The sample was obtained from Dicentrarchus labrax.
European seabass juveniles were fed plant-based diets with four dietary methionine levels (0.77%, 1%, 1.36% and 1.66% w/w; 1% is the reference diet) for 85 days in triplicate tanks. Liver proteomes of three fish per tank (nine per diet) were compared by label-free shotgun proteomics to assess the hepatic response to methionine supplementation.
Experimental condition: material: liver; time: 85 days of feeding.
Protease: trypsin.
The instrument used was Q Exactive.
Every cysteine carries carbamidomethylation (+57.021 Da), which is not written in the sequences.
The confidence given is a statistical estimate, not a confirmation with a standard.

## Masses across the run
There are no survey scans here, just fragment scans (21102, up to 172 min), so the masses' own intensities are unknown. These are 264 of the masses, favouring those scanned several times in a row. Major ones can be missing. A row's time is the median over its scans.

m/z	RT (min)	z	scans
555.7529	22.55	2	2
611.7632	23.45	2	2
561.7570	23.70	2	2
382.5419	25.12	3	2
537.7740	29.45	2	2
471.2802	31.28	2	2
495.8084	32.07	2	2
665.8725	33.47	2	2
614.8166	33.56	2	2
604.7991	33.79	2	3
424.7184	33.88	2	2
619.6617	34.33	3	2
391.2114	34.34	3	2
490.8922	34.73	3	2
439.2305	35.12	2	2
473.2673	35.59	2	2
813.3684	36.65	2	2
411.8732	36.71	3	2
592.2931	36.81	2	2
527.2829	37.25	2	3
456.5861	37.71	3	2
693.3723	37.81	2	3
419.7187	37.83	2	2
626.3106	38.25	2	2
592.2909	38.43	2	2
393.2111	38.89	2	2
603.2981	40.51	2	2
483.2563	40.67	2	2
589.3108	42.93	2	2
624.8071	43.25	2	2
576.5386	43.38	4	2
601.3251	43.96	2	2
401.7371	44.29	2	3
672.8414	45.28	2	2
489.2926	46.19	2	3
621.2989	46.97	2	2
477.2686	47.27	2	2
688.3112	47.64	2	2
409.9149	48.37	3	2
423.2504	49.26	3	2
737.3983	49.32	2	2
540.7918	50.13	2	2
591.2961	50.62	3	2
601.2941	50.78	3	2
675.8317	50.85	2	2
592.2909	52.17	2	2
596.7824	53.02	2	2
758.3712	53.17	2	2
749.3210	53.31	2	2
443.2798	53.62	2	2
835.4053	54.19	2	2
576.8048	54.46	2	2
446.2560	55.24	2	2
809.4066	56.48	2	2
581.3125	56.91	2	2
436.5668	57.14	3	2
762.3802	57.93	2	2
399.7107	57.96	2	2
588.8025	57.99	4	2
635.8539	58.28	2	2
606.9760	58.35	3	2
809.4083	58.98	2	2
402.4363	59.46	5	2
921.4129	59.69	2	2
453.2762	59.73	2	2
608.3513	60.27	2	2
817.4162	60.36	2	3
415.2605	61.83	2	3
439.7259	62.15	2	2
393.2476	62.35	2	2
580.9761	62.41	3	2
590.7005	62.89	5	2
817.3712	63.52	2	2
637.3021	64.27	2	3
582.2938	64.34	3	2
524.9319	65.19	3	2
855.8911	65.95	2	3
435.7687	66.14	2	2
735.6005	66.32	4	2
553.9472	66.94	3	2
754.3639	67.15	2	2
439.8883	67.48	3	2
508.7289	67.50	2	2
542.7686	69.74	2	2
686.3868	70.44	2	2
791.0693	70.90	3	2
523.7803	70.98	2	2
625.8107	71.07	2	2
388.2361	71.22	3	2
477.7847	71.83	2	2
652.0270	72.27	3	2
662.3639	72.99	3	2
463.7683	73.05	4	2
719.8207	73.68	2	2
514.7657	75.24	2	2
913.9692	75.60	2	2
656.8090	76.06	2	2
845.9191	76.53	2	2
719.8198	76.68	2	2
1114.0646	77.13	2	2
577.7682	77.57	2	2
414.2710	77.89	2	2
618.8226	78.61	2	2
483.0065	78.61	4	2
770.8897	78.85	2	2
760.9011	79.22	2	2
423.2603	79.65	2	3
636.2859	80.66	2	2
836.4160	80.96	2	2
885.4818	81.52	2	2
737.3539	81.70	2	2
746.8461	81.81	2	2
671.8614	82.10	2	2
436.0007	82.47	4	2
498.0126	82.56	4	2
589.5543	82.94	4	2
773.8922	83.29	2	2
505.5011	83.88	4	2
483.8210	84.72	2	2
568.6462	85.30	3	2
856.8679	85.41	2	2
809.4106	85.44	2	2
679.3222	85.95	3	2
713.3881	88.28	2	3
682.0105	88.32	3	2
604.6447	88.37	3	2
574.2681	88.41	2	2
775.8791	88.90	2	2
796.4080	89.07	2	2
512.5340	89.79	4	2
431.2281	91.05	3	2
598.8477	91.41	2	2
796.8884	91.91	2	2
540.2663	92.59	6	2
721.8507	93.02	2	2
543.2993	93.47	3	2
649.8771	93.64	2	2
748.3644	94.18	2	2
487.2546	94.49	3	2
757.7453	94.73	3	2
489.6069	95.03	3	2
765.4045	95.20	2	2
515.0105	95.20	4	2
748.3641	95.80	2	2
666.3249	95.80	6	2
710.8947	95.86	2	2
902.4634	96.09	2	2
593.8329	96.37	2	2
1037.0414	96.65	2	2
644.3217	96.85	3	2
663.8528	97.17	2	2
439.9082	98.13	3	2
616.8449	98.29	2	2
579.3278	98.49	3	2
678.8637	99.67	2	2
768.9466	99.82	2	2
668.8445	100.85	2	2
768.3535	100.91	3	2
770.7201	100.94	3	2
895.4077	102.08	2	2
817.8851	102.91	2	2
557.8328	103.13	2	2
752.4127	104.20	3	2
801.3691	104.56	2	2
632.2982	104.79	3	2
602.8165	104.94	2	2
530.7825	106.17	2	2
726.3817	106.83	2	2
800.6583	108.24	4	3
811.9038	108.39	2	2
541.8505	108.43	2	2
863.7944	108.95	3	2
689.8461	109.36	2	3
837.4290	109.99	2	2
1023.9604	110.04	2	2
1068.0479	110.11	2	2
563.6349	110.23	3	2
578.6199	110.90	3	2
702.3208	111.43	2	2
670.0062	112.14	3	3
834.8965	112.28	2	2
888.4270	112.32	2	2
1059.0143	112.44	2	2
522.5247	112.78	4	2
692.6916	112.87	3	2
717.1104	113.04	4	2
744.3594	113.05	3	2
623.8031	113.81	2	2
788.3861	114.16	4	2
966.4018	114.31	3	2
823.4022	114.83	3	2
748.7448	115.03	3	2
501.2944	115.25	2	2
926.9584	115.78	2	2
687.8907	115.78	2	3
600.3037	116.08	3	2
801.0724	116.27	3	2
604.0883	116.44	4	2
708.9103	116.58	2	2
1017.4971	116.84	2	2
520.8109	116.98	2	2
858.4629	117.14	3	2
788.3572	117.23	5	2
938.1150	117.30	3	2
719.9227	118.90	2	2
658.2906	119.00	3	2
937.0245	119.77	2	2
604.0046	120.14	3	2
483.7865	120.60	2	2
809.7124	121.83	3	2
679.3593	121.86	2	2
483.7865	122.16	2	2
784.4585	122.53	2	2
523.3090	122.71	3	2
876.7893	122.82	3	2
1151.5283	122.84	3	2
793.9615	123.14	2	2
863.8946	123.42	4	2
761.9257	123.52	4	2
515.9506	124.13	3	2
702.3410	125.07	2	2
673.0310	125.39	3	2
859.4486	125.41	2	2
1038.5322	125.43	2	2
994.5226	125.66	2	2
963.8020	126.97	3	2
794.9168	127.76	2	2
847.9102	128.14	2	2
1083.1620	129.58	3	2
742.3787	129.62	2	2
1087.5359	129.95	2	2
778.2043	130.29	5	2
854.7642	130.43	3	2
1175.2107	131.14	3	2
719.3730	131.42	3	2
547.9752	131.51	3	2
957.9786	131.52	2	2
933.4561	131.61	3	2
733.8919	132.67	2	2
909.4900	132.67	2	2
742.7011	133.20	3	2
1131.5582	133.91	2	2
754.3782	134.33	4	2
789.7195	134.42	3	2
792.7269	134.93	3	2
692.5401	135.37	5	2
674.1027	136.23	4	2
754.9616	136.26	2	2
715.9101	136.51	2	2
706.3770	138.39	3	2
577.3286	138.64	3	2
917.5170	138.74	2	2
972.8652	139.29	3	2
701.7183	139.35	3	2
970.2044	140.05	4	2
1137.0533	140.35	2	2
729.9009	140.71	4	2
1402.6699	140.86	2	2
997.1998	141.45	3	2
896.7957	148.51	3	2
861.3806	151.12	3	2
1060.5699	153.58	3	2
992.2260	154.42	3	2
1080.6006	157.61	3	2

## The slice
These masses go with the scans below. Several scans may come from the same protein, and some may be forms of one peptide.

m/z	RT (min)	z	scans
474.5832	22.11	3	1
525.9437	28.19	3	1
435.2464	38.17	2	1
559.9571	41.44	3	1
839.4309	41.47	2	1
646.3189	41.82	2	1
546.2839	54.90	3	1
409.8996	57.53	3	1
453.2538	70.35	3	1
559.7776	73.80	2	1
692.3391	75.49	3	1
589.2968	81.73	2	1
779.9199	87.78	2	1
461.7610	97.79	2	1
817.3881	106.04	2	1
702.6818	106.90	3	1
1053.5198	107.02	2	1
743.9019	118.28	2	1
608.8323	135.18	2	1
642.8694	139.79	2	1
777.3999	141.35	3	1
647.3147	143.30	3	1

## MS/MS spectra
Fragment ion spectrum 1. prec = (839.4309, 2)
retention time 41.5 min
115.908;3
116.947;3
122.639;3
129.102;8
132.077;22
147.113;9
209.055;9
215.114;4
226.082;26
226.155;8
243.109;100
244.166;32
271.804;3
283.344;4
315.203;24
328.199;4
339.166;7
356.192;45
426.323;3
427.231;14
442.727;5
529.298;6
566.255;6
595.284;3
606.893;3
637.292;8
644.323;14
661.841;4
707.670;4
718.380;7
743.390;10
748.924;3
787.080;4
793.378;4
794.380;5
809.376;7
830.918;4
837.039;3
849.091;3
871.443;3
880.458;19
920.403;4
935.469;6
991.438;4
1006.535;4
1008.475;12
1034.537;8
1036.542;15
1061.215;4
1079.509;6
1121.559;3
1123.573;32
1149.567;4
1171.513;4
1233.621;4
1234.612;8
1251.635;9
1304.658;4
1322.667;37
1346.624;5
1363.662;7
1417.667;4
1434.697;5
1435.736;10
Annotated peaks: 147.113 y(1) +K, 244.166 y(2) +P, 315.203 y(3) +A, 529.298 y(5) +VD, 644.323 y(6) +D, 743.390 y(7) +V, 880.458 y(8) +H, 1036.542 y(10) +GV, 1123.573 y(11) +S, 1251.635 y(12) +Q, 1322.667 y(13) +A, 661.841 y(13) 2+, 718.380 y(14) 2+ +I, 243.109 b(2) +NQ, 356.192 b(3) +I, 427.231 b(4) +A, 935.469 b(9), 1034.537 b(10) +V, 1149.567 b(11) +D, 1363.662 b(13) +VD, 1434.697 b(14) +A, 129.102 y(1)-H2O, 226.155 y(2)-H2O, 1233.621 y(12)-H2O, 1234.612 y(12)-NH3, 1304.658 y(13)-H2O, 226.082 b(2)-NH3, 339.166 b(3)-NH3, 1346.624 b(13)-NH3, 1417.667 b(14)-NH3, 215.114 a(2), 328.199 a(3), 830.918 parent-NH3 2+
Top hit: NQIAQSGVHVDVDAPK (prob. 99%)
Protein: Keratin 18a, tandem duplicate 1 (LOC127377292, A0A8P4KAR8) (or a close relative)

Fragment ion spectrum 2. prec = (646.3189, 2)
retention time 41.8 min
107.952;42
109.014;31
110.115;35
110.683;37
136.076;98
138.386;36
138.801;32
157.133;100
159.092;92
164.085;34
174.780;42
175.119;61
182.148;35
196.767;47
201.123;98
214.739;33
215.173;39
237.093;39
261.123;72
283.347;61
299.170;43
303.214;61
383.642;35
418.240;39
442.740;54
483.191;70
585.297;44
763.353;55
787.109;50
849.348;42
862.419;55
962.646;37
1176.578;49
Annotated peaks: 175.119 y(1) +R, 303.214 y(2) +K, 418.240 y(3) +D, 763.353 y(6) +TED, 862.419 y(7) +V, 299.170 b(3) +AIN, 157.133 a(2)
Top hit: AINMVTEDDKR (prob. 99%)
Protein: RNA helicase (LOC127349463, A0A8C4EDY4)

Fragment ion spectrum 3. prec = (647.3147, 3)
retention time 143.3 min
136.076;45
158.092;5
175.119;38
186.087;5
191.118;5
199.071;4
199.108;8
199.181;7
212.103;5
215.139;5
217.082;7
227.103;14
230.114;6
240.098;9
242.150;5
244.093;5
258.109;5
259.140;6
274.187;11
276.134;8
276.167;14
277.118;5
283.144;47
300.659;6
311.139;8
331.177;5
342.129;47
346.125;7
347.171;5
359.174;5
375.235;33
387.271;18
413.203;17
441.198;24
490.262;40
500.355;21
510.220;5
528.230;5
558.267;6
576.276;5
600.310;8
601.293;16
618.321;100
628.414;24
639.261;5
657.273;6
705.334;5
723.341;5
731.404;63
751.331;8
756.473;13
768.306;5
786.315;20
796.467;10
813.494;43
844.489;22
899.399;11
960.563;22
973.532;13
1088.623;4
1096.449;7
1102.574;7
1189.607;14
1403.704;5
Annotated peaks: 175.119 y(1) +R, 276.167 y(2) +T, 375.235 y(3) +V, 490.262 y(4) +D, 618.321 y(5) +Q, 731.404 y(6) +I, 844.489 y(7) +L, 973.532 y(8) +E, 1102.574 y(9) +E, 1189.607 y(10) +S, 1403.704 y(12) +DV, 311.139 b(2) +FY, 751.331 b(6), 1096.449 b(9) +SEE, 158.092 y(1)-NH3, 259.140 y(2)-NH3, 600.310 y(5)-H2O, 601.293 y(5)-NH3, 300.659 y(5)-H2O 2+, 283.144 a(2), 199.071 int(SE-H2O), 199.108 int(PE-CO), 217.082 int(SE), 227.103 int(PE), 242.150 int(IQ), 244.093 int(QD), 342.129 int(PED), 346.125 int(SEE), 441.198 int(PEDV), 528.230 int(PEDVS), 657.273 int(PEDVSE), 136.076 imm. Y
Top hit: FYPEDVSEELIQDVTR (prob. 99%)
Protein: Ezrin a (ezra, A0A8P4KIT7)

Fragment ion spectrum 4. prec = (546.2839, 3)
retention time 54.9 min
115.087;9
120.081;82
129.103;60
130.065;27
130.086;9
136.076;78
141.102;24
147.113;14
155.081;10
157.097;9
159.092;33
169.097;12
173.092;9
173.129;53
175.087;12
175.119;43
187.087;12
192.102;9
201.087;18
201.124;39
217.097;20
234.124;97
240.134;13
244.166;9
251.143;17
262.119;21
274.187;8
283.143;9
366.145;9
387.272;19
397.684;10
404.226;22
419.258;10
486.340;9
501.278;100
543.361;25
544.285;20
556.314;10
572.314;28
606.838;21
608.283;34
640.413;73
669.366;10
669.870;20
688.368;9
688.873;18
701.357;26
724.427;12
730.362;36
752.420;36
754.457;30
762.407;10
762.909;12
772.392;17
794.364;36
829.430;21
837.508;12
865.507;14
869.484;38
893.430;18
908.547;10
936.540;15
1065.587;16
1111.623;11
Annotated peaks: 175.119 y(1) +R, 274.187 y(2) +V, 387.272 y(3) +L, 486.340 y(4) +V, 543.361 y(5) +G, 640.413 y(6) +P, 754.457 y(7) +N, 869.484 y(8) +D, 1111.623 y(11) +GGK, 556.314 y(11) 2+, 606.838 y(12) 2+ +T, 688.368 y(13) 2+ +Y, 262.119 b(2) +NF, 234.124 a(2), 120.081 imm. F, 136.076 imm. Y
Top hit: NFYTGGKDNPGVLVR (prob. 99%)
Protein: Dicarboxylate carrier UCP2 (ucp1, A0A8C4F8S6)

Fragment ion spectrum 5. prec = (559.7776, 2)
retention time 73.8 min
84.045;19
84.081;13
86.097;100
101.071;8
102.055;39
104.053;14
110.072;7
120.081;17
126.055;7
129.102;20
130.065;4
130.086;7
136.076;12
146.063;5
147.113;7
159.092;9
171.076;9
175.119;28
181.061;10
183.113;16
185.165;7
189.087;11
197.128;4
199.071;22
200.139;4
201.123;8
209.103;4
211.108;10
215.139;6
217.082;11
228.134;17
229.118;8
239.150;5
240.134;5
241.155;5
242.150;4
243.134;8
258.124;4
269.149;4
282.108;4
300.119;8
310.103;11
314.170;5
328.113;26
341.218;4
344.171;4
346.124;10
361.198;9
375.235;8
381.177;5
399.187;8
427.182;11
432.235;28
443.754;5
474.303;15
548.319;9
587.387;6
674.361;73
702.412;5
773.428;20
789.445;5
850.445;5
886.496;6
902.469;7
Annotated peaks: 175.119 y(1) +R, 361.198 y(2) +W, 432.235 y(3) +A, 674.361 y(5) +LE, 773.428 y(6) +V, 902.469 y(7) +E, 217.082 b(2) +ES, 346.124 b(3) +E, 344.171 y(2)-NH3, 199.071 b(2)-H2O, 328.113 b(3)-H2O, 427.182 b(4)-H2O, 102.055 a(1), 189.087 a(2), 201.123 int(EV-CO), 211.108 int(EV-H2O), 215.139 int(LE-CO), 229.118 int(EV), 243.134 int(LE), 258.124 int(AW), 314.170 int(LEA), 84.045 imm. E-H2O, 86.097 imm. L/I, 159.092 imm. W
Top hit: ESEVLEAWR (prob. 99%)
Protein: a variant or close relative of Spectrin beta chain (LOC127373463, A0A8C4HQD9)
Probable co-eluting peptide: LNLQKPVPSDIVISR (3+, m/z 560.33): 228.134 b(2), 341.218 b(3), 375.235 y(3), 474.303 y(4), 587.387 y(5), 702.412 y(6), 789.445 y(7), 886.496 y(8)

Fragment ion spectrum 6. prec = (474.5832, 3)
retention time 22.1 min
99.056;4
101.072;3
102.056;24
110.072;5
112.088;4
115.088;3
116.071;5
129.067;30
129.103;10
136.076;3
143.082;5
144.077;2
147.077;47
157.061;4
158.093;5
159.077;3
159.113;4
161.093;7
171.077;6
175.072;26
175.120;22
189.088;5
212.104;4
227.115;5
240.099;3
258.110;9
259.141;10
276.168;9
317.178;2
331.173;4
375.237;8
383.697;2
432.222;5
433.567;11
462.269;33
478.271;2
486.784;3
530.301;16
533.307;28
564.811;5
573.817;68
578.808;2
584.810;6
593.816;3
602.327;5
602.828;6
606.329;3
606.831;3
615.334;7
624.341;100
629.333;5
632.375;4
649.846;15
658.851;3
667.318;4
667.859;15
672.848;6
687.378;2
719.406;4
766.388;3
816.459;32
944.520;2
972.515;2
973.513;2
Annotated peaks: 175.120 y(1) +R, 276.168 y(2) +T, 375.237 y(3) +V, 462.269 y(4) +S, 533.307 y(5) +A, 632.375 y(6) +V, 719.406 y(7) +S, 816.459 y(8) +P, 486.784 y(9) 2+ +R, 530.301 y(10) 2+ +S, 573.817 y(11) 2+ +S, 624.341 y(12) 2+ +T, 667.859 y(13) 2+ +S, 175.072 b(2) +SS, 158.093 y(1)-NH3, 259.141 y(2)-NH3, 478.271 y(9)-NH3 2+, 564.811 y(11)-H2O 2+, 658.851 y(13)-H2O 2+, 157.061 b(2)-H2O, 258.110 b(3)-H2O, 147.077 a(2), 159.077 int(AS), 161.093 int(ST-CO), 171.077 int(ST-H2O), 189.088 int(ST), 331.173 int(SSR), 432.222 int(TSSR), 112.088 imm. R-NH3
Top hit: SSTSSRPSVASVTR (prob. 99%)
Protein: Keratin 18a, tandem duplicate 1 (LOC127377292, A0A8P4KAR8) (or a close relative)

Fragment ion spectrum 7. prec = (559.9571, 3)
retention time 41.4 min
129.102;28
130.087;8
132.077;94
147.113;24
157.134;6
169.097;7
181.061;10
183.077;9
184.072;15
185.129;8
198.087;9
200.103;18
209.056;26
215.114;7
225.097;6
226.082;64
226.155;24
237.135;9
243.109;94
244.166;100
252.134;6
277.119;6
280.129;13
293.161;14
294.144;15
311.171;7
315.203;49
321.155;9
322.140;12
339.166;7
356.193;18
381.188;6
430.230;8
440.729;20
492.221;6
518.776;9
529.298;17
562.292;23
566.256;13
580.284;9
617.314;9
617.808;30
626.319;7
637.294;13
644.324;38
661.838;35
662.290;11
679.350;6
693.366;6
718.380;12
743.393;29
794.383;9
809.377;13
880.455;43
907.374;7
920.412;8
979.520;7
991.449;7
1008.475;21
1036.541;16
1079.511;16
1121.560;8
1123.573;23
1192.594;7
Same neutral mass as scan 1, in a different charge state and at about the same time. Recurring here: that scan's y(5), y(6), y(7), y(8), y(10), y(11), y(13) 2+ and y(14) 2+.
Annotated peaks: 147.113 y(1) +K, 244.166 y(2) +P, 315.203 y(3) +A, 430.230 y(4) +D, 529.298 y(5) +V, 644.324 y(6) +D, 743.393 y(7) +V, 880.455 y(8) +H, 440.729 y(8) 2+, 979.520 y(9) +V, 1036.541 y(10) +G, 518.776 y(10) 2+, 1123.573 y(11) +S, 562.292 y(11) 2+, 626.319 y(12) 2+ +Q, 661.838 y(13) 2+ +A, 718.380 y(14) 2+ +I, 243.109 b(2) +NQ, 356.193 b(3) +I, 129.102 y(1)-H2O, 130.087 y(1)-NH3, 226.155 y(2)-H2O, 617.314 y(12)-H2O 2+, 617.808 y(12)-NH3 2+, 225.097 b(2)-H2O, 226.082 b(2)-NH3, 339.166 b(3)-NH3, 215.114 a(2), 157.134 int(IA-CO), 169.097 int(AP), 185.129 int(IA), 200.103 int(AQ), 237.135 int(VH), 381.188 int(SGVH)
Top hit: NQIAQSGVHVDVDAPK (prob. 99%)
Protein: Keratin 18a, tandem duplicate 1 (LOC127377292, A0A8P4KAR8) (or a close relative)

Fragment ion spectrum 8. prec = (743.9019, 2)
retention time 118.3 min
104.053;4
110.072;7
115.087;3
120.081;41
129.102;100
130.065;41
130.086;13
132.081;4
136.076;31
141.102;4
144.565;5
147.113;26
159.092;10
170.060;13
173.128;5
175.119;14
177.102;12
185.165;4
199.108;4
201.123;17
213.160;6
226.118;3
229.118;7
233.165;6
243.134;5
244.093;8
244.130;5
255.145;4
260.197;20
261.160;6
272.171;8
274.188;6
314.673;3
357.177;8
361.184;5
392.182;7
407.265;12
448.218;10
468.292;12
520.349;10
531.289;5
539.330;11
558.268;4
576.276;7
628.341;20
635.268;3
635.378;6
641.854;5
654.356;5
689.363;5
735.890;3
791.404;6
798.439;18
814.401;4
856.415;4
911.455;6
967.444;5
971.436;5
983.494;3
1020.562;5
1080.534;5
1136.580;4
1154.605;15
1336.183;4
Annotated peaks: 147.113 y(1) +K, 260.197 y(2) +L, 407.265 y(3) +F, 520.349 y(4) +I, 635.378 y(5) +D, 798.439 y(6) +Y, 1154.605 y(9) +DQI, 641.854 y(10) 2+ +K, 448.218 b(4), 576.276 b(5) +Q, 689.363 b(6) +I, 967.444 b(8) +YD, 1080.534 b(9) +I, 129.102 y(1)-H2O, 130.086 y(1)-NH3, 558.268 b(5)-H2O, 177.102 a(2), 357.177 int(DQI), 392.182 int(IYD), 120.081 imm. F, 136.076 imm. Y
Top hit: GFKDQIYDIFLK (prob. 99%)
Protein: RNA helicase (LOC127349463, A0A8C4EDY4)

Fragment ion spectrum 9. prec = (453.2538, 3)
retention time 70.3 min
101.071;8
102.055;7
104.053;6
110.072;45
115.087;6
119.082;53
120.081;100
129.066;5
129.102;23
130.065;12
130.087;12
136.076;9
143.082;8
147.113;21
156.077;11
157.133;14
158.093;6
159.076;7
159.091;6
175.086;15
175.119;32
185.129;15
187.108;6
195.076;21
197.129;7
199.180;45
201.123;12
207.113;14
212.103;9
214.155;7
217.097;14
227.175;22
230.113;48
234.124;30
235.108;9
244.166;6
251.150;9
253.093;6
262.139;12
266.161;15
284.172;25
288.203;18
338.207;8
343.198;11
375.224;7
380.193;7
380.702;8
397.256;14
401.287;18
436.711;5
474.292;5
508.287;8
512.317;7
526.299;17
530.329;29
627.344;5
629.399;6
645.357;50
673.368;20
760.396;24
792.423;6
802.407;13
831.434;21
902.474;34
Annotated peaks: 147.113 y(1) +K, 284.172 y(2) +H, 397.256 y(3) +L, 526.299 y(4) +E, 673.368 y(5) +F, 760.396 y(6) +S, 380.702 y(6) 2+, 831.434 y(7) +A, 902.474 y(8) +A, 508.287 y(9) 2+ +L, 230.113 b(2) +TQ, 343.198 b(3) +I, 129.102 y(1)-H2O, 130.087 y(1)-NH3, 266.161 y(2)-H2O, 212.103 b(2)-H2O, 380.193 int(ELH), 101.071 imm. Q, 102.055 imm. E, 110.072 imm. H, 120.081 imm. F
Top hit: TQILAASFELHK (prob. 99%)
Protein: Spectrin beta chain (LOC127373463, A0A8C4HQD9)

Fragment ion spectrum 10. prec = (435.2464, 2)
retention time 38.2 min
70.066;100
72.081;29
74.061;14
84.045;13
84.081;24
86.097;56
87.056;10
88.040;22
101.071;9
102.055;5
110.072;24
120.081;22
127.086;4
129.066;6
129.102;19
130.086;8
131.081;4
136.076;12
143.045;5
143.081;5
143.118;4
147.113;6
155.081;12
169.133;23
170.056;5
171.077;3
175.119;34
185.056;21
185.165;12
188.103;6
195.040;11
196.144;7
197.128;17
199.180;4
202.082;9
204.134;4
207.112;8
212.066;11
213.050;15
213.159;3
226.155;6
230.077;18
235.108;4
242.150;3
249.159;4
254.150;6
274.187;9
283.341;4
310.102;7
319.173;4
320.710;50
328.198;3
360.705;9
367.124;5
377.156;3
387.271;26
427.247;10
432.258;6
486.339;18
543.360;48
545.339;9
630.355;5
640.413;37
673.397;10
Compared with scan 4, this peptide measures about 767.35 Da lighter. Recurring here: that scan's y(1), y(2), y(3), y(4), y(5) and y(6).
Annotated peaks: 175.119 y(1) +R, 274.187 y(2) +V, 387.271 y(3) +L, 486.339 y(4) +V, 543.360 y(5) +G, 640.413 y(6) +P, 320.710 y(6) 2+, 230.077 b(2) +DN, 212.066 b(2)-H2O, 213.050 b(2)-NH3, 310.102 b(3)-NH3, 367.124 b(4)-NH3, 88.040 a(1), 202.082 a(2), 127.086 int(PG-CO), 155.081 int(PG), 185.165 int(VL-CO), 213.159 int(VL), 254.150 int(PGV), 70.066 imm. P, 72.081 imm. V, 86.097 imm. L/I, 87.056 imm. N
Top hit: DNPGVLVR (prob. 99%)
Protein: Dicarboxylate carrier UCP2 (ucp1, A0A8C4F8S6)

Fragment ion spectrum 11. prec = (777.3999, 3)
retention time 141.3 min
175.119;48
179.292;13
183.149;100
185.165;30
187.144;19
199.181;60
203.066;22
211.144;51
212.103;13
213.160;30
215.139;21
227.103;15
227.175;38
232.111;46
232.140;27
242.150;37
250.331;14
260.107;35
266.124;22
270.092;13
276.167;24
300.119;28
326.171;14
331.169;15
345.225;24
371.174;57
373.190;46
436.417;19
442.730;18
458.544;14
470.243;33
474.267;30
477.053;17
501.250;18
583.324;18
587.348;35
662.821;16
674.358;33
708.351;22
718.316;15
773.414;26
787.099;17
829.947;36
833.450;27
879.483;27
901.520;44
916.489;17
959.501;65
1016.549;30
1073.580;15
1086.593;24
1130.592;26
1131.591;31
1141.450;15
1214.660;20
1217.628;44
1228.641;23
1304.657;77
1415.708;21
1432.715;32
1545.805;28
Annotated peaks: -
Top hit: unassigned

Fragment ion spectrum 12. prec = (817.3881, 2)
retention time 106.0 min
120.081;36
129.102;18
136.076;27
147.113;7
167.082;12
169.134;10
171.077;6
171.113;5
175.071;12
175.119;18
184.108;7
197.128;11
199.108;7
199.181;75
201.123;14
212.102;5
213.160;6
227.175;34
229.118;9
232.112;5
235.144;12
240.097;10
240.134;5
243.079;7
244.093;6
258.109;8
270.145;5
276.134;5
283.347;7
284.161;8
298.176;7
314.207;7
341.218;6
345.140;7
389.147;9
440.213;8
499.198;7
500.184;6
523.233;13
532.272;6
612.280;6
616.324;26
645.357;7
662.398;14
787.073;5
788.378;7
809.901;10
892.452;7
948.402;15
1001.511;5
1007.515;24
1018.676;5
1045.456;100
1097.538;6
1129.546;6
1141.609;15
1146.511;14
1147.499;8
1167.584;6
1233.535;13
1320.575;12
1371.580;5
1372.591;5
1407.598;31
Annotated peaks: 175.119 y(1) +R, 616.324 y(4) +FFF, 788.378 y(6) +GD, 948.402 y(7) +C, 1045.456 y(8) +P, 523.233 y(8) 2+, 1146.511 y(9) +T, 1233.535 y(10) +S, 1320.575 y(11) +S, 1407.598 y(12) +S, 227.175 b(2) +II, 314.207 b(3) +S, 1147.499 b(11)-H2O, 199.181 a(2), 171.113 int(TP-CO), 175.071 int(SS), 199.108 int(TP), 201.123 int(IS), 120.081 imm. F
Top hit: IISSSTPCGDFFFR (prob. 99%)
Protein: Trafficking protein particle complex subunit 8 (trappc8, A0A8C4HW93)

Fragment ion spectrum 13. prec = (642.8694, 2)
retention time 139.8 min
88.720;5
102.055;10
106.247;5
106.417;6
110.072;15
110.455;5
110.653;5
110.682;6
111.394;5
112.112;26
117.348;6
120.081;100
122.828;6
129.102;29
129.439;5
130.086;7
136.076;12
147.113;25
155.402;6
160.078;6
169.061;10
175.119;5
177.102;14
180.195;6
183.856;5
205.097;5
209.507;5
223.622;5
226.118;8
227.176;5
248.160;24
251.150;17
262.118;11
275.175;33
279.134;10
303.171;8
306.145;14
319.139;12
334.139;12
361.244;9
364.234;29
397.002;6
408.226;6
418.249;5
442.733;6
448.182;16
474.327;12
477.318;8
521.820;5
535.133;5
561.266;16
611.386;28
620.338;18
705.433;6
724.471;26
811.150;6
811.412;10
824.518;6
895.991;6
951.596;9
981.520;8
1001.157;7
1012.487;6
Annotated peaks: 147.113 y(1) +K, 248.160 y(2) +T, 361.244 y(3) +I, 474.327 y(4) +L, 611.386 y(5) +H, 724.471 y(6) +L, 951.596 y(8) +NL, 334.139 b(3) +[Acetyl]-SGF, 448.182 b(4) +N, 561.266 b(5) +L, 811.412 b(7) +LH, 129.102 y(1)-H2O, 130.086 y(1)-NH3, 169.061 b(2)-H2O, 102.055 a(1), 306.145 a(3), 177.102 int(GF-CO), 205.097 int(GF), 227.176 int(LL), 251.150 int(LH), 262.118 int(FN), 319.139 int(GFN), 364.234 int(LLH), 477.318 int(LLHL), 110.072 imm. H, 120.081 imm. F
Top hit: [Acetyl]-SGFNLLHLITK (prob. 99%)
Protein: Peptide-methionine (R)-S-oxide reductase (msrb3, A0A8P4G9N3)

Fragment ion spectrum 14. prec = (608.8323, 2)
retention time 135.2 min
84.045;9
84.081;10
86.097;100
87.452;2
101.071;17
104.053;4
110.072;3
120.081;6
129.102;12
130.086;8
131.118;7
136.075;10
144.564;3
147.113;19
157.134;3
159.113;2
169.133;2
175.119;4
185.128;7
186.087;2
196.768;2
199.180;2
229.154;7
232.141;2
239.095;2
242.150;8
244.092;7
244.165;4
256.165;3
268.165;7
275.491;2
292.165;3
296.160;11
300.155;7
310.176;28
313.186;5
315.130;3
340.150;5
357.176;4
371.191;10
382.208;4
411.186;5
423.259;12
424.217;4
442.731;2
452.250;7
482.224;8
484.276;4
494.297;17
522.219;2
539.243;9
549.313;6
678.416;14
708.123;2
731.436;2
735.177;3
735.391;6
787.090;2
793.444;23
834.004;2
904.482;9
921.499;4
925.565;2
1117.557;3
Annotated peaks: 147.113 y(1) +K, 310.176 y(2) +Y, 423.259 y(3) +L, 494.297 y(4) +A, 678.416 y(6) +AL, 793.444 y(7) +D, 921.499 y(8) +Q, 296.160 b(3) +[Gln->pyro-Glu]-QAL, 424.217 b(4) +Q, 539.243 b(5) +D, 129.102 y(1)-H2O, 130.086 y(1)-NH3, 292.165 y(2)-H2O, 904.482 y(8)-NH3, 452.250 y(8)-H2O 2+, 522.219 b(5)-NH3, 84.045 a(1), 268.165 a(3), 157.134 int(AL-CO), 185.128 int(AL), 242.150 int(LQ), 244.092 int(QD), 256.165 int(ALA), 300.155 int(DAL), 313.186 int(ALQ), 315.130 int(QDA), 357.176 int(LQD), 371.191 int(DALA), 84.081 imm. K-NH3, 86.097 imm. L/I, 101.071 imm. Q, 136.075 imm. Y
Top hit: [Gln->pyro-Glu]-QALQDALALYK (prob. 99%)
Protein: Spectrin beta chain (LOC127373463, A0A8C4HQD9)

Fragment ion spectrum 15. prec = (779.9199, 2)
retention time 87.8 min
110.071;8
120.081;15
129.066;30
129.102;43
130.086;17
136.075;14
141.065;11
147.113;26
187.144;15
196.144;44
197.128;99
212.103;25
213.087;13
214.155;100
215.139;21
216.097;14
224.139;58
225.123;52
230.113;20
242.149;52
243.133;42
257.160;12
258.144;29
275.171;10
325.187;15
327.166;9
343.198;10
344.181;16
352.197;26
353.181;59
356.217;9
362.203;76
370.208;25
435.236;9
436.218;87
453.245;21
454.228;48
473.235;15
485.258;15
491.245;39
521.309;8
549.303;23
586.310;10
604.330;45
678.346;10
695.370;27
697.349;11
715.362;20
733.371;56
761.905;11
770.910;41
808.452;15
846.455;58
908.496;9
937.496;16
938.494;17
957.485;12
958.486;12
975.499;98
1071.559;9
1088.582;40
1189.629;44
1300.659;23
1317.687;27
Annotated peaks: 147.113 y(1) +K, 275.171 y(2) +Q, 362.203 y(3) +S, 491.245 y(4) +E, 604.330 y(5) +L, 733.371 y(6) +E, 846.455 y(7) +I, 975.499 y(8) +E, 1088.582 y(9) +L, 1189.629 y(10) +T, 1317.687 y(11) +Q, 242.149 b(2) +QL, 370.208 b(3) +Q, 129.102 y(1)-H2O, 130.086 y(1)-NH3, 257.160 y(2)-H2O, 258.144 y(2)-NH3, 473.235 y(4)-H2O, 715.362 y(6)-H2O, 957.485 y(8)-H2O, 1071.559 y(9)-NH3, 1300.659 y(11)-NH3, 224.139 b(2)-H2O, 225.123 b(2)-NH3, 352.197 b(3)-H2O, 353.181 b(3)-NH3, 453.245 b(4)-H2O, 454.228 b(4)-NH3, 695.370 b(6)-H2O, 808.452 b(7)-H2O, 937.496 b(8)-H2O, 214.155 a(2), 770.910 parent-H2O 2+, 187.144 int(TL-CO), 197.128 int(TL-H2O), 212.103 int(QT-H2O), 215.139 int(TL), 216.097 int(SQ), 230.113 int(QT), 243.133 int(LE), 325.187 int(LQT-H2O), 343.198 int(LQT), 344.181 int(TLE), 356.217 int(LEI), 485.258 int(LEIE), 938.494 b(8)-H2O isotope, 958.486 y(8)-H2O isotope
Top hit: QLQTLEIELESQK (prob. 99%)
Protein: Keratin 18a, tandem duplicate 1 (LOC127377292, A0A8P4KAR8) (or a close relative)

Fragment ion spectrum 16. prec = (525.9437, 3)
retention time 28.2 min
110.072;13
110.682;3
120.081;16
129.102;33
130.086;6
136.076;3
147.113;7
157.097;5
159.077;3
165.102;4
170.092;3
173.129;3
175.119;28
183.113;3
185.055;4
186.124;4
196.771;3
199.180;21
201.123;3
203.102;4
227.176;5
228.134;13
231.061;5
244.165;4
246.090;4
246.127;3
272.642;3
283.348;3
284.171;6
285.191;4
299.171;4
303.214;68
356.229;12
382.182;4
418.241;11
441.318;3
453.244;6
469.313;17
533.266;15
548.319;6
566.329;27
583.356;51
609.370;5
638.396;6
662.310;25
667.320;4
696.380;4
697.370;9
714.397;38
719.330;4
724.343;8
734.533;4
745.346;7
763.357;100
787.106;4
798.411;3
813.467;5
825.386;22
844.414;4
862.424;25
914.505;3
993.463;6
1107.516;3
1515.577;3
Relative to scan 2, this peptide measures about 284.19 Da heavier. Recurring here: that scan's y(1), y(2), y(3), y(6) and y(7). Moved by the same mass: scan 2's b(3) to 583.356 (b(6) here).
Annotated peaks: 175.119 y(1) +R, 303.214 y(2) +K, 418.241 y(3) +D, 533.266 y(4) +D, 662.310 y(5) +E, 763.357 y(6) +T, 382.182 y(6) 2+, 862.424 y(7) +V, 993.463 y(8) +M, 1107.516 y(9) +N, 186.124 b(2) +KG, 285.191 b(3) +V, 356.229 b(4) +A, 469.313 b(5) +I, 583.356 b(6) +N, 714.397 b(7) +M, 813.467 b(8) +V, 914.505 b(9) +T, 745.346 y(6)-H2O, 844.414 y(7)-H2O, 566.329 b(6)-NH3, 696.380 b(7)-H2O, 697.370 b(7)-NH3, 441.318 a(5), 129.102 int(GV-CO), 157.097 int(GV), 173.129 int(VT-CO), 183.113 int(VT-H2O), 201.123 int(VT), 228.134 int(IN), 231.061 int(DD), 246.090 int(NM), 299.171 int(AIN)
Top hit: KGVAINMVTEDDKR (prob. 99%)
Protein: RNA helicase (LOC127349463, A0A8C4EDY4)

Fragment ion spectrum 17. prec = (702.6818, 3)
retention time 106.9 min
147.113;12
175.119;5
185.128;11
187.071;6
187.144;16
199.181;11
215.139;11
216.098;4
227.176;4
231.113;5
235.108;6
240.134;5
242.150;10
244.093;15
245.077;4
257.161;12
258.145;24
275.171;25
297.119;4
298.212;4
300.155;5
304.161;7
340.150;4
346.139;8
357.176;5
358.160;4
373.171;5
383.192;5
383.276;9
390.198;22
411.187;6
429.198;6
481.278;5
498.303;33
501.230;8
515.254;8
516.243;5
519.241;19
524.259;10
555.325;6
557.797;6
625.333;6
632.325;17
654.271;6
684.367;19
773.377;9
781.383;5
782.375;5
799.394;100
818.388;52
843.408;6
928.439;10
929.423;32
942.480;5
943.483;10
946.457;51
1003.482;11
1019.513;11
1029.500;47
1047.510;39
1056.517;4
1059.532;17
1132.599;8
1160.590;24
Annotated peaks: 147.113 y(1) +K, 275.171 y(2) +Q, 390.198 y(3) +D, 519.241 y(4) +E, 632.325 y(5) +L, 818.388 y(7) +DA, 1059.532 y(9) +LQ, 383.276 b(3) +RLL, 498.303 b(4) +D, 555.325 b(5) +G, 684.367 b(6) +E, 799.394 b(7) +D, 946.457 b(8) +F, 1047.510 b(9) +T, 524.259 b(9) 2+, 1160.590 b(10) +L, 257.161 y(2)-H2O, 258.145 y(2)-NH3, 373.171 y(3)-NH3, 501.230 y(4)-H2O, 481.278 b(4)-NH3, 781.383 b(7)-H2O, 782.375 b(7)-NH3, 1029.500 b(9)-H2O, 515.254 b(9)-H2O 2+, 1019.513 a(9), 1132.599 a(10), 185.128 int(AL), 187.071 int(GE), 187.144 int(TL-CO), 199.181 int(LL-CO), 215.139 int(TL), 216.098 int(QD-CO), 227.176 int(LL), 242.150 int(LQ), 244.093 int(QD), 245.077 int(ED), 300.155 int(DAL), 340.150 int(LED-H2O), 357.176 int(LQD), 358.160 int(LED), 429.198 int(DALE)
Top hit: RLLDGEDFTLQDALEDQK (prob. 99%)
Protein: Keratin 18a, tandem duplicate 1 (LOC127377292, A0A8P4KAR8) (or a close relative)

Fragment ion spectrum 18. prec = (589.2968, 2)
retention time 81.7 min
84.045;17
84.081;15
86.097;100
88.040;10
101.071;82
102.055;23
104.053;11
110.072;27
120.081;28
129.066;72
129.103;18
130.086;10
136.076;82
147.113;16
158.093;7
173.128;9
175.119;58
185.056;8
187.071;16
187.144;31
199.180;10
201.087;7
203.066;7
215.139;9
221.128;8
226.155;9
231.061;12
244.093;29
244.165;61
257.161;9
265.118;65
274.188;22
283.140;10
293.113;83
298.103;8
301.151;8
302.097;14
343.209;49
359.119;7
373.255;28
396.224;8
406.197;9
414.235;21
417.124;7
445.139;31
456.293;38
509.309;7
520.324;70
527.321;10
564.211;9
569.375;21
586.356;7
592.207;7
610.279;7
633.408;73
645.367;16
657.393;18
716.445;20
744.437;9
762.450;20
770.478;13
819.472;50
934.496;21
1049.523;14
Annotated peaks: 175.119 y(1) +R, 274.188 y(2) +V, 373.255 y(3) +V, 520.324 y(4) +F, 633.408 y(5) +L, 762.450 y(6) +E, 819.472 y(7) +G, 934.496 y(8) +D, 1049.523 y(9) +D, 129.066 b(2) +GA, 244.093 b(3) +D, 359.119 b(4) +D, 158.093 y(1)-NH3, 257.161 y(2)-NH3, 744.437 y(6)-H2O, 101.071 a(2), 187.071 int(AD), 203.066 int(DD-CO), 231.061 int(DD), 302.097 int(ADD), 417.124 int(DDGE), 84.045 imm. E-H2O, 86.097 imm. L/I, 88.040 imm. D, 102.055 imm. E, 120.081 imm. F
Top hit: GADDGELFVVR (prob. 99%)
Protein: 2'-deoxynucleoside 5'-phosphate N-hydrolase 1 (DNPH1, A0A8P4K0T0)
Probable co-eluting peptide: YEILAASAIPK (2+, m/z 588.34): 147.113 y(1), 244.165 y(2), 293.113 b(2), 406.197 b(3), 586.356 y(6), 657.393 y(7), 770.478 y(8)

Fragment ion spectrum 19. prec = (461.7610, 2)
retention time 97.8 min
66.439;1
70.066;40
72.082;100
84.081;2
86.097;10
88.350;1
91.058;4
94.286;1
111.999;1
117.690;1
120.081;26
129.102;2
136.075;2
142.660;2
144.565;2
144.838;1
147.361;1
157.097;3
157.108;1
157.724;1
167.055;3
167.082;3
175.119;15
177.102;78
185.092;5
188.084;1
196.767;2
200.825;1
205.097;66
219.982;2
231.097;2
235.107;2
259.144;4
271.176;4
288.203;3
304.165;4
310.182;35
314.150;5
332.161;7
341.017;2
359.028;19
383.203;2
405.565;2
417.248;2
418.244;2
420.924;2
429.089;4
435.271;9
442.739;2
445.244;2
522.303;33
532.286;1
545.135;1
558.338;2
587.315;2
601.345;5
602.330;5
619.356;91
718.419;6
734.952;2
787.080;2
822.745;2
Annotated peaks: 175.119 y(1) +R, 288.203 y(2) +L, 435.271 y(3) +F, 522.303 y(4) +S, 619.356 y(5) +P, 310.182 y(5) 2+, 718.419 y(6) +V, 205.097 b(2) +GF, 304.165 b(3) +V, 157.108 y(1)-H2O, 271.176 y(2)-NH3, 418.244 y(3)-NH3, 601.345 y(5)-H2O, 602.330 y(5)-NH3, 177.102 a(2), 157.097 int(PS-CO), 167.082 int(PS-H2O), 185.092 int(PS), 235.107 int(SF), 314.150 int(PSF-H2O), 332.161 int(PSF), 445.244 int(PSFL), 70.066 imm. P, 72.082 imm. V, 86.097 imm. L/I, 120.081 imm. F
Top hit: GFVPSFLR (prob. 99%)
Protein: Dicarboxylate carrier UCP2 (ucp1, A0A8C4F8S6)

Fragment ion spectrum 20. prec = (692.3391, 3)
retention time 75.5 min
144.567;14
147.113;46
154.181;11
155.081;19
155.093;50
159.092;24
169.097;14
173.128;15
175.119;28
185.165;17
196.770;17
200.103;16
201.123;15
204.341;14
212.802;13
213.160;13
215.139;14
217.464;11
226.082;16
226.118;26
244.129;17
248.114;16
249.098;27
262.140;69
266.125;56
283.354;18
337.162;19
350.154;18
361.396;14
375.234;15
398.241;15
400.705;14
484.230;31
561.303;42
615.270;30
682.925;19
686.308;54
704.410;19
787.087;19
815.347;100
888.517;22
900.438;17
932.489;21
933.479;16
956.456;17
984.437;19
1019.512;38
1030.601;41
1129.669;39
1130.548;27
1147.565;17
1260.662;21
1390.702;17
Annotated peaks: 147.113 y(1) +K, 262.140 y(2) +D, 561.303 y(4) +WL, 932.489 y(7) +NKE, 1019.512 y(8) +S, 1147.565 y(9) +Q, 1260.662 y(10) +L, 266.125 b(2) +HQ, 337.162 b(3) +A, 484.230 b(4) +F, 615.270 b(5) +M, 686.308 b(6) +A, 815.347 b(7) +E, 244.129 y(2)-H2O, 1130.548 y(9)-NH3, 248.114 b(2)-H2O, 249.098 b(2)-NH3, 200.103 int(QA), 350.154 int(AFM), 159.092 imm. W
Top hit: HQAFMAELQSNKEWLDK (prob. 99%)
Protein: Spectrin beta chain (LOC127373463, A0A8C4HQD9)

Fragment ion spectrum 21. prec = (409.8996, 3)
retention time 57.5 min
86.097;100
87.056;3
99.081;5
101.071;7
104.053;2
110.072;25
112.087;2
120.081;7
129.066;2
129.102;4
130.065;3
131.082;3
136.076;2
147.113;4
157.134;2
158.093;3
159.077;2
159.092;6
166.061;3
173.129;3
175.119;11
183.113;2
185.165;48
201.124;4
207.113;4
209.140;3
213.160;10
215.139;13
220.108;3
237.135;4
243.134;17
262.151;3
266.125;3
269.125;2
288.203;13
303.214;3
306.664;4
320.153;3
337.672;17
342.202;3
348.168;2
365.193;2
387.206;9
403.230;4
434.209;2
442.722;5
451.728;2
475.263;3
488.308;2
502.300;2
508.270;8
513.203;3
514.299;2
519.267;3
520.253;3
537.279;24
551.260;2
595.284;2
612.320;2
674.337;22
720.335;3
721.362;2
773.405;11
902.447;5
Annotated peaks: 175.119 y(1) +R, 262.151 y(2) +S, 537.279 y(4) +QF, 674.337 y(5) +H, 337.672 y(5) 2+, 773.405 y(6) +V, 387.206 y(6) 2+, 902.447 y(7) +E, 451.728 y(7) 2+, 508.270 y(8) 2+ +L, 213.160 b(2) +LV, 158.093 y(1)-NH3, 519.267 y(4)-H2O, 520.253 y(4)-NH3, 442.722 y(7)-H2O 2+, 475.263 b(8)-NH3 2+, 185.165 a(2), 209.140 int(VH-CO), 215.139 int(LE-CO), 237.135 int(VH), 243.134 int(LE), 266.125 int(HQ), 342.202 int(VLE), 365.193 int(VHQ), 86.097 imm. L/I, 101.071 imm. Q, 110.072 imm. H, 112.087 imm. R-NH3, 120.081 imm. F
Top hit: LVLEVHQFSR (prob. 99%)
Protein: Spectrin beta chain (LOC127373463, A0A8C4HQD9)

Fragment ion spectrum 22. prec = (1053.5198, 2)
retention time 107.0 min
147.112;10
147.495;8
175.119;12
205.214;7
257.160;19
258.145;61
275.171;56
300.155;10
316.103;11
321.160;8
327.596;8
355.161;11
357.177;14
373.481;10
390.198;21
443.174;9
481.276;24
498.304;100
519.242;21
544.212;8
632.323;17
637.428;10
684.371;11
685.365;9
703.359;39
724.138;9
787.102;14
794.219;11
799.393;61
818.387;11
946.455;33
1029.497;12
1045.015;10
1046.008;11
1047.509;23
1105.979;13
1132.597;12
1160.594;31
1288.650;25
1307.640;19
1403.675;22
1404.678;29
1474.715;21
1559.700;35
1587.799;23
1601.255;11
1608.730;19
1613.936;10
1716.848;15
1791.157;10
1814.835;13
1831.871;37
Same neutral mass as scan 17, in a different charge state and at about the same time. Shared peaks include scan 17's b(9), b(10), y(1), y(2), y(3), y(4), y(5) and y(7).
Annotated peaks: 147.112 y(1) +K, 275.171 y(2) +Q, 390.198 y(3) +D, 519.242 y(4) +E, 632.323 y(5) +L, 703.359 y(6) +A, 818.387 y(7) +D, 1307.640 y(11), 1608.730 y(14) +GED, 498.304 b(4), 684.371 b(6) +GE, 799.393 b(7) +D, 946.455 b(8) +F, 1047.509 b(9) +T, 1160.594 b(10) +L, 1288.650 b(11) +Q, 1403.675 b(12) +D, 1474.715 b(13) +A, 1587.799 b(14) +L, 1716.848 b(15) +E, 1831.871 b(16) +D, 257.160 y(2)-H2O, 258.145 y(2)-NH3, 481.276 b(4)-NH3, 1029.497 b(9)-H2O, 1814.835 b(16)-NH3, 1132.597 a(10), 1045.015 parent-NH3 2+, 300.155 int(DAL), 357.177 int(LQD), 1404.678 b(12) isotope
Top hit: RLLDGEDFTLQDALEDQK (prob. 99%)
Protein: Keratin 18a, tandem duplicate 1 (LOC127377292, A0A8P4KAR8) (or a close relative)

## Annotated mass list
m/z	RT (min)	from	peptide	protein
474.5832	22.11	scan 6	SSTSSRPSVASVTR	Keratin 18a, tandem duplicate 1 (A0A8P4KAR8) (or a close relative)
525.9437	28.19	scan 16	KGVAINMVTEDDKR	RNA helicase (A0A8C4EDY4)
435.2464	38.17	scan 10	DNPGVLVR	ucp1
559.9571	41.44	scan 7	NQIAQSGVHVDVDAPK	Keratin 18a, tandem duplicate 1 (A0A8P4KAR8) (or a close relative)
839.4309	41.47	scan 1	NQIAQSGVHVDVDAPK	Keratin 18a, tandem duplicate 1 (A0A8P4KAR8) (or a close relative)
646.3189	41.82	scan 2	AINMVTEDDKR	RNA helicase (A0A8C4EDY4)
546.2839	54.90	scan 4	NFYTGGKDNPGVLVR	ucp1
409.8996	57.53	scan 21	LVLEVHQFSR	Spectrin beta chain (A0A8C4HQD9)
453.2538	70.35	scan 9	TQILAASFELHK	Spectrin beta chain (A0A8C4HQD9)
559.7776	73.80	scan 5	ESEVLEAWR	a variant or close relative of Spectrin beta chain (A0A8C4HQD9)
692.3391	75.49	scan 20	HQAFMAELQSNKEWLDK	Spectrin beta chain (A0A8C4HQD9)
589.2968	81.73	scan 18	GADDGELFVVR	DNPH1
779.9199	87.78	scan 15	QLQTLEIELESQK	Keratin 18a, tandem duplicate 1 (A0A8P4KAR8) (or a close relative)
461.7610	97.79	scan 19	GFVPSFLR	ucp1
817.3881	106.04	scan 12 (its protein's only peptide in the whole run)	IISSSTPCGDFFFR	trappc8 (rests on one peptide)
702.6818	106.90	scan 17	RLLDGEDFTLQDALEDQK	Keratin 18a, tandem duplicate 1 (A0A8P4KAR8) (or a close relative)
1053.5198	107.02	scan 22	RLLDGEDFTLQDALEDQK	Keratin 18a, tandem duplicate 1 (A0A8P4KAR8) (or a close relative)
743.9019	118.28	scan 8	GFKDQIYDIFLK	RNA helicase (A0A8C4EDY4)
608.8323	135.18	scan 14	[Gln->pyro-Glu]-QALQDALALYK	Spectrin beta chain (A0A8C4HQD9)
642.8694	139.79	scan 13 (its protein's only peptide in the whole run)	[Acetyl]-SGFNLLHLITK	msrb3 (rests on one peptide)
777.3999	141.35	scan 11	unlabelled	-
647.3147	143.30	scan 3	FYPEDVSEELIQDVTR	ezra

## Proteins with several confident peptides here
- Scans 1, 6, 7, 15, 17 and 22: 4 peptides of Keratin 18a, tandem duplicate 1 (LOC127377292, A0A8P4KAR8). These scans cover residues 13-26, 232-247, 308-320 and 388-405 of its 433 residues.
- Scans 2, 8 and 16: 3 peptides of RNA helicase (LOC127349463, A0A8C4EDY4). These scans cover residues 236-247 and 414-427 of its 451 residues.
- Scans 4, 10 and 19: 3 peptides of Dicarboxylate carrier UCP2 (ucp1, A0A8C4F8S6). These scans cover residues 101-115 and 269-276 of its 310 residues.
- Scans 5, 9, 14, 20 and 21: 5 peptides of Spectrin beta chain (LOC127373463, A0A8C4HQD9) or of its close relatives.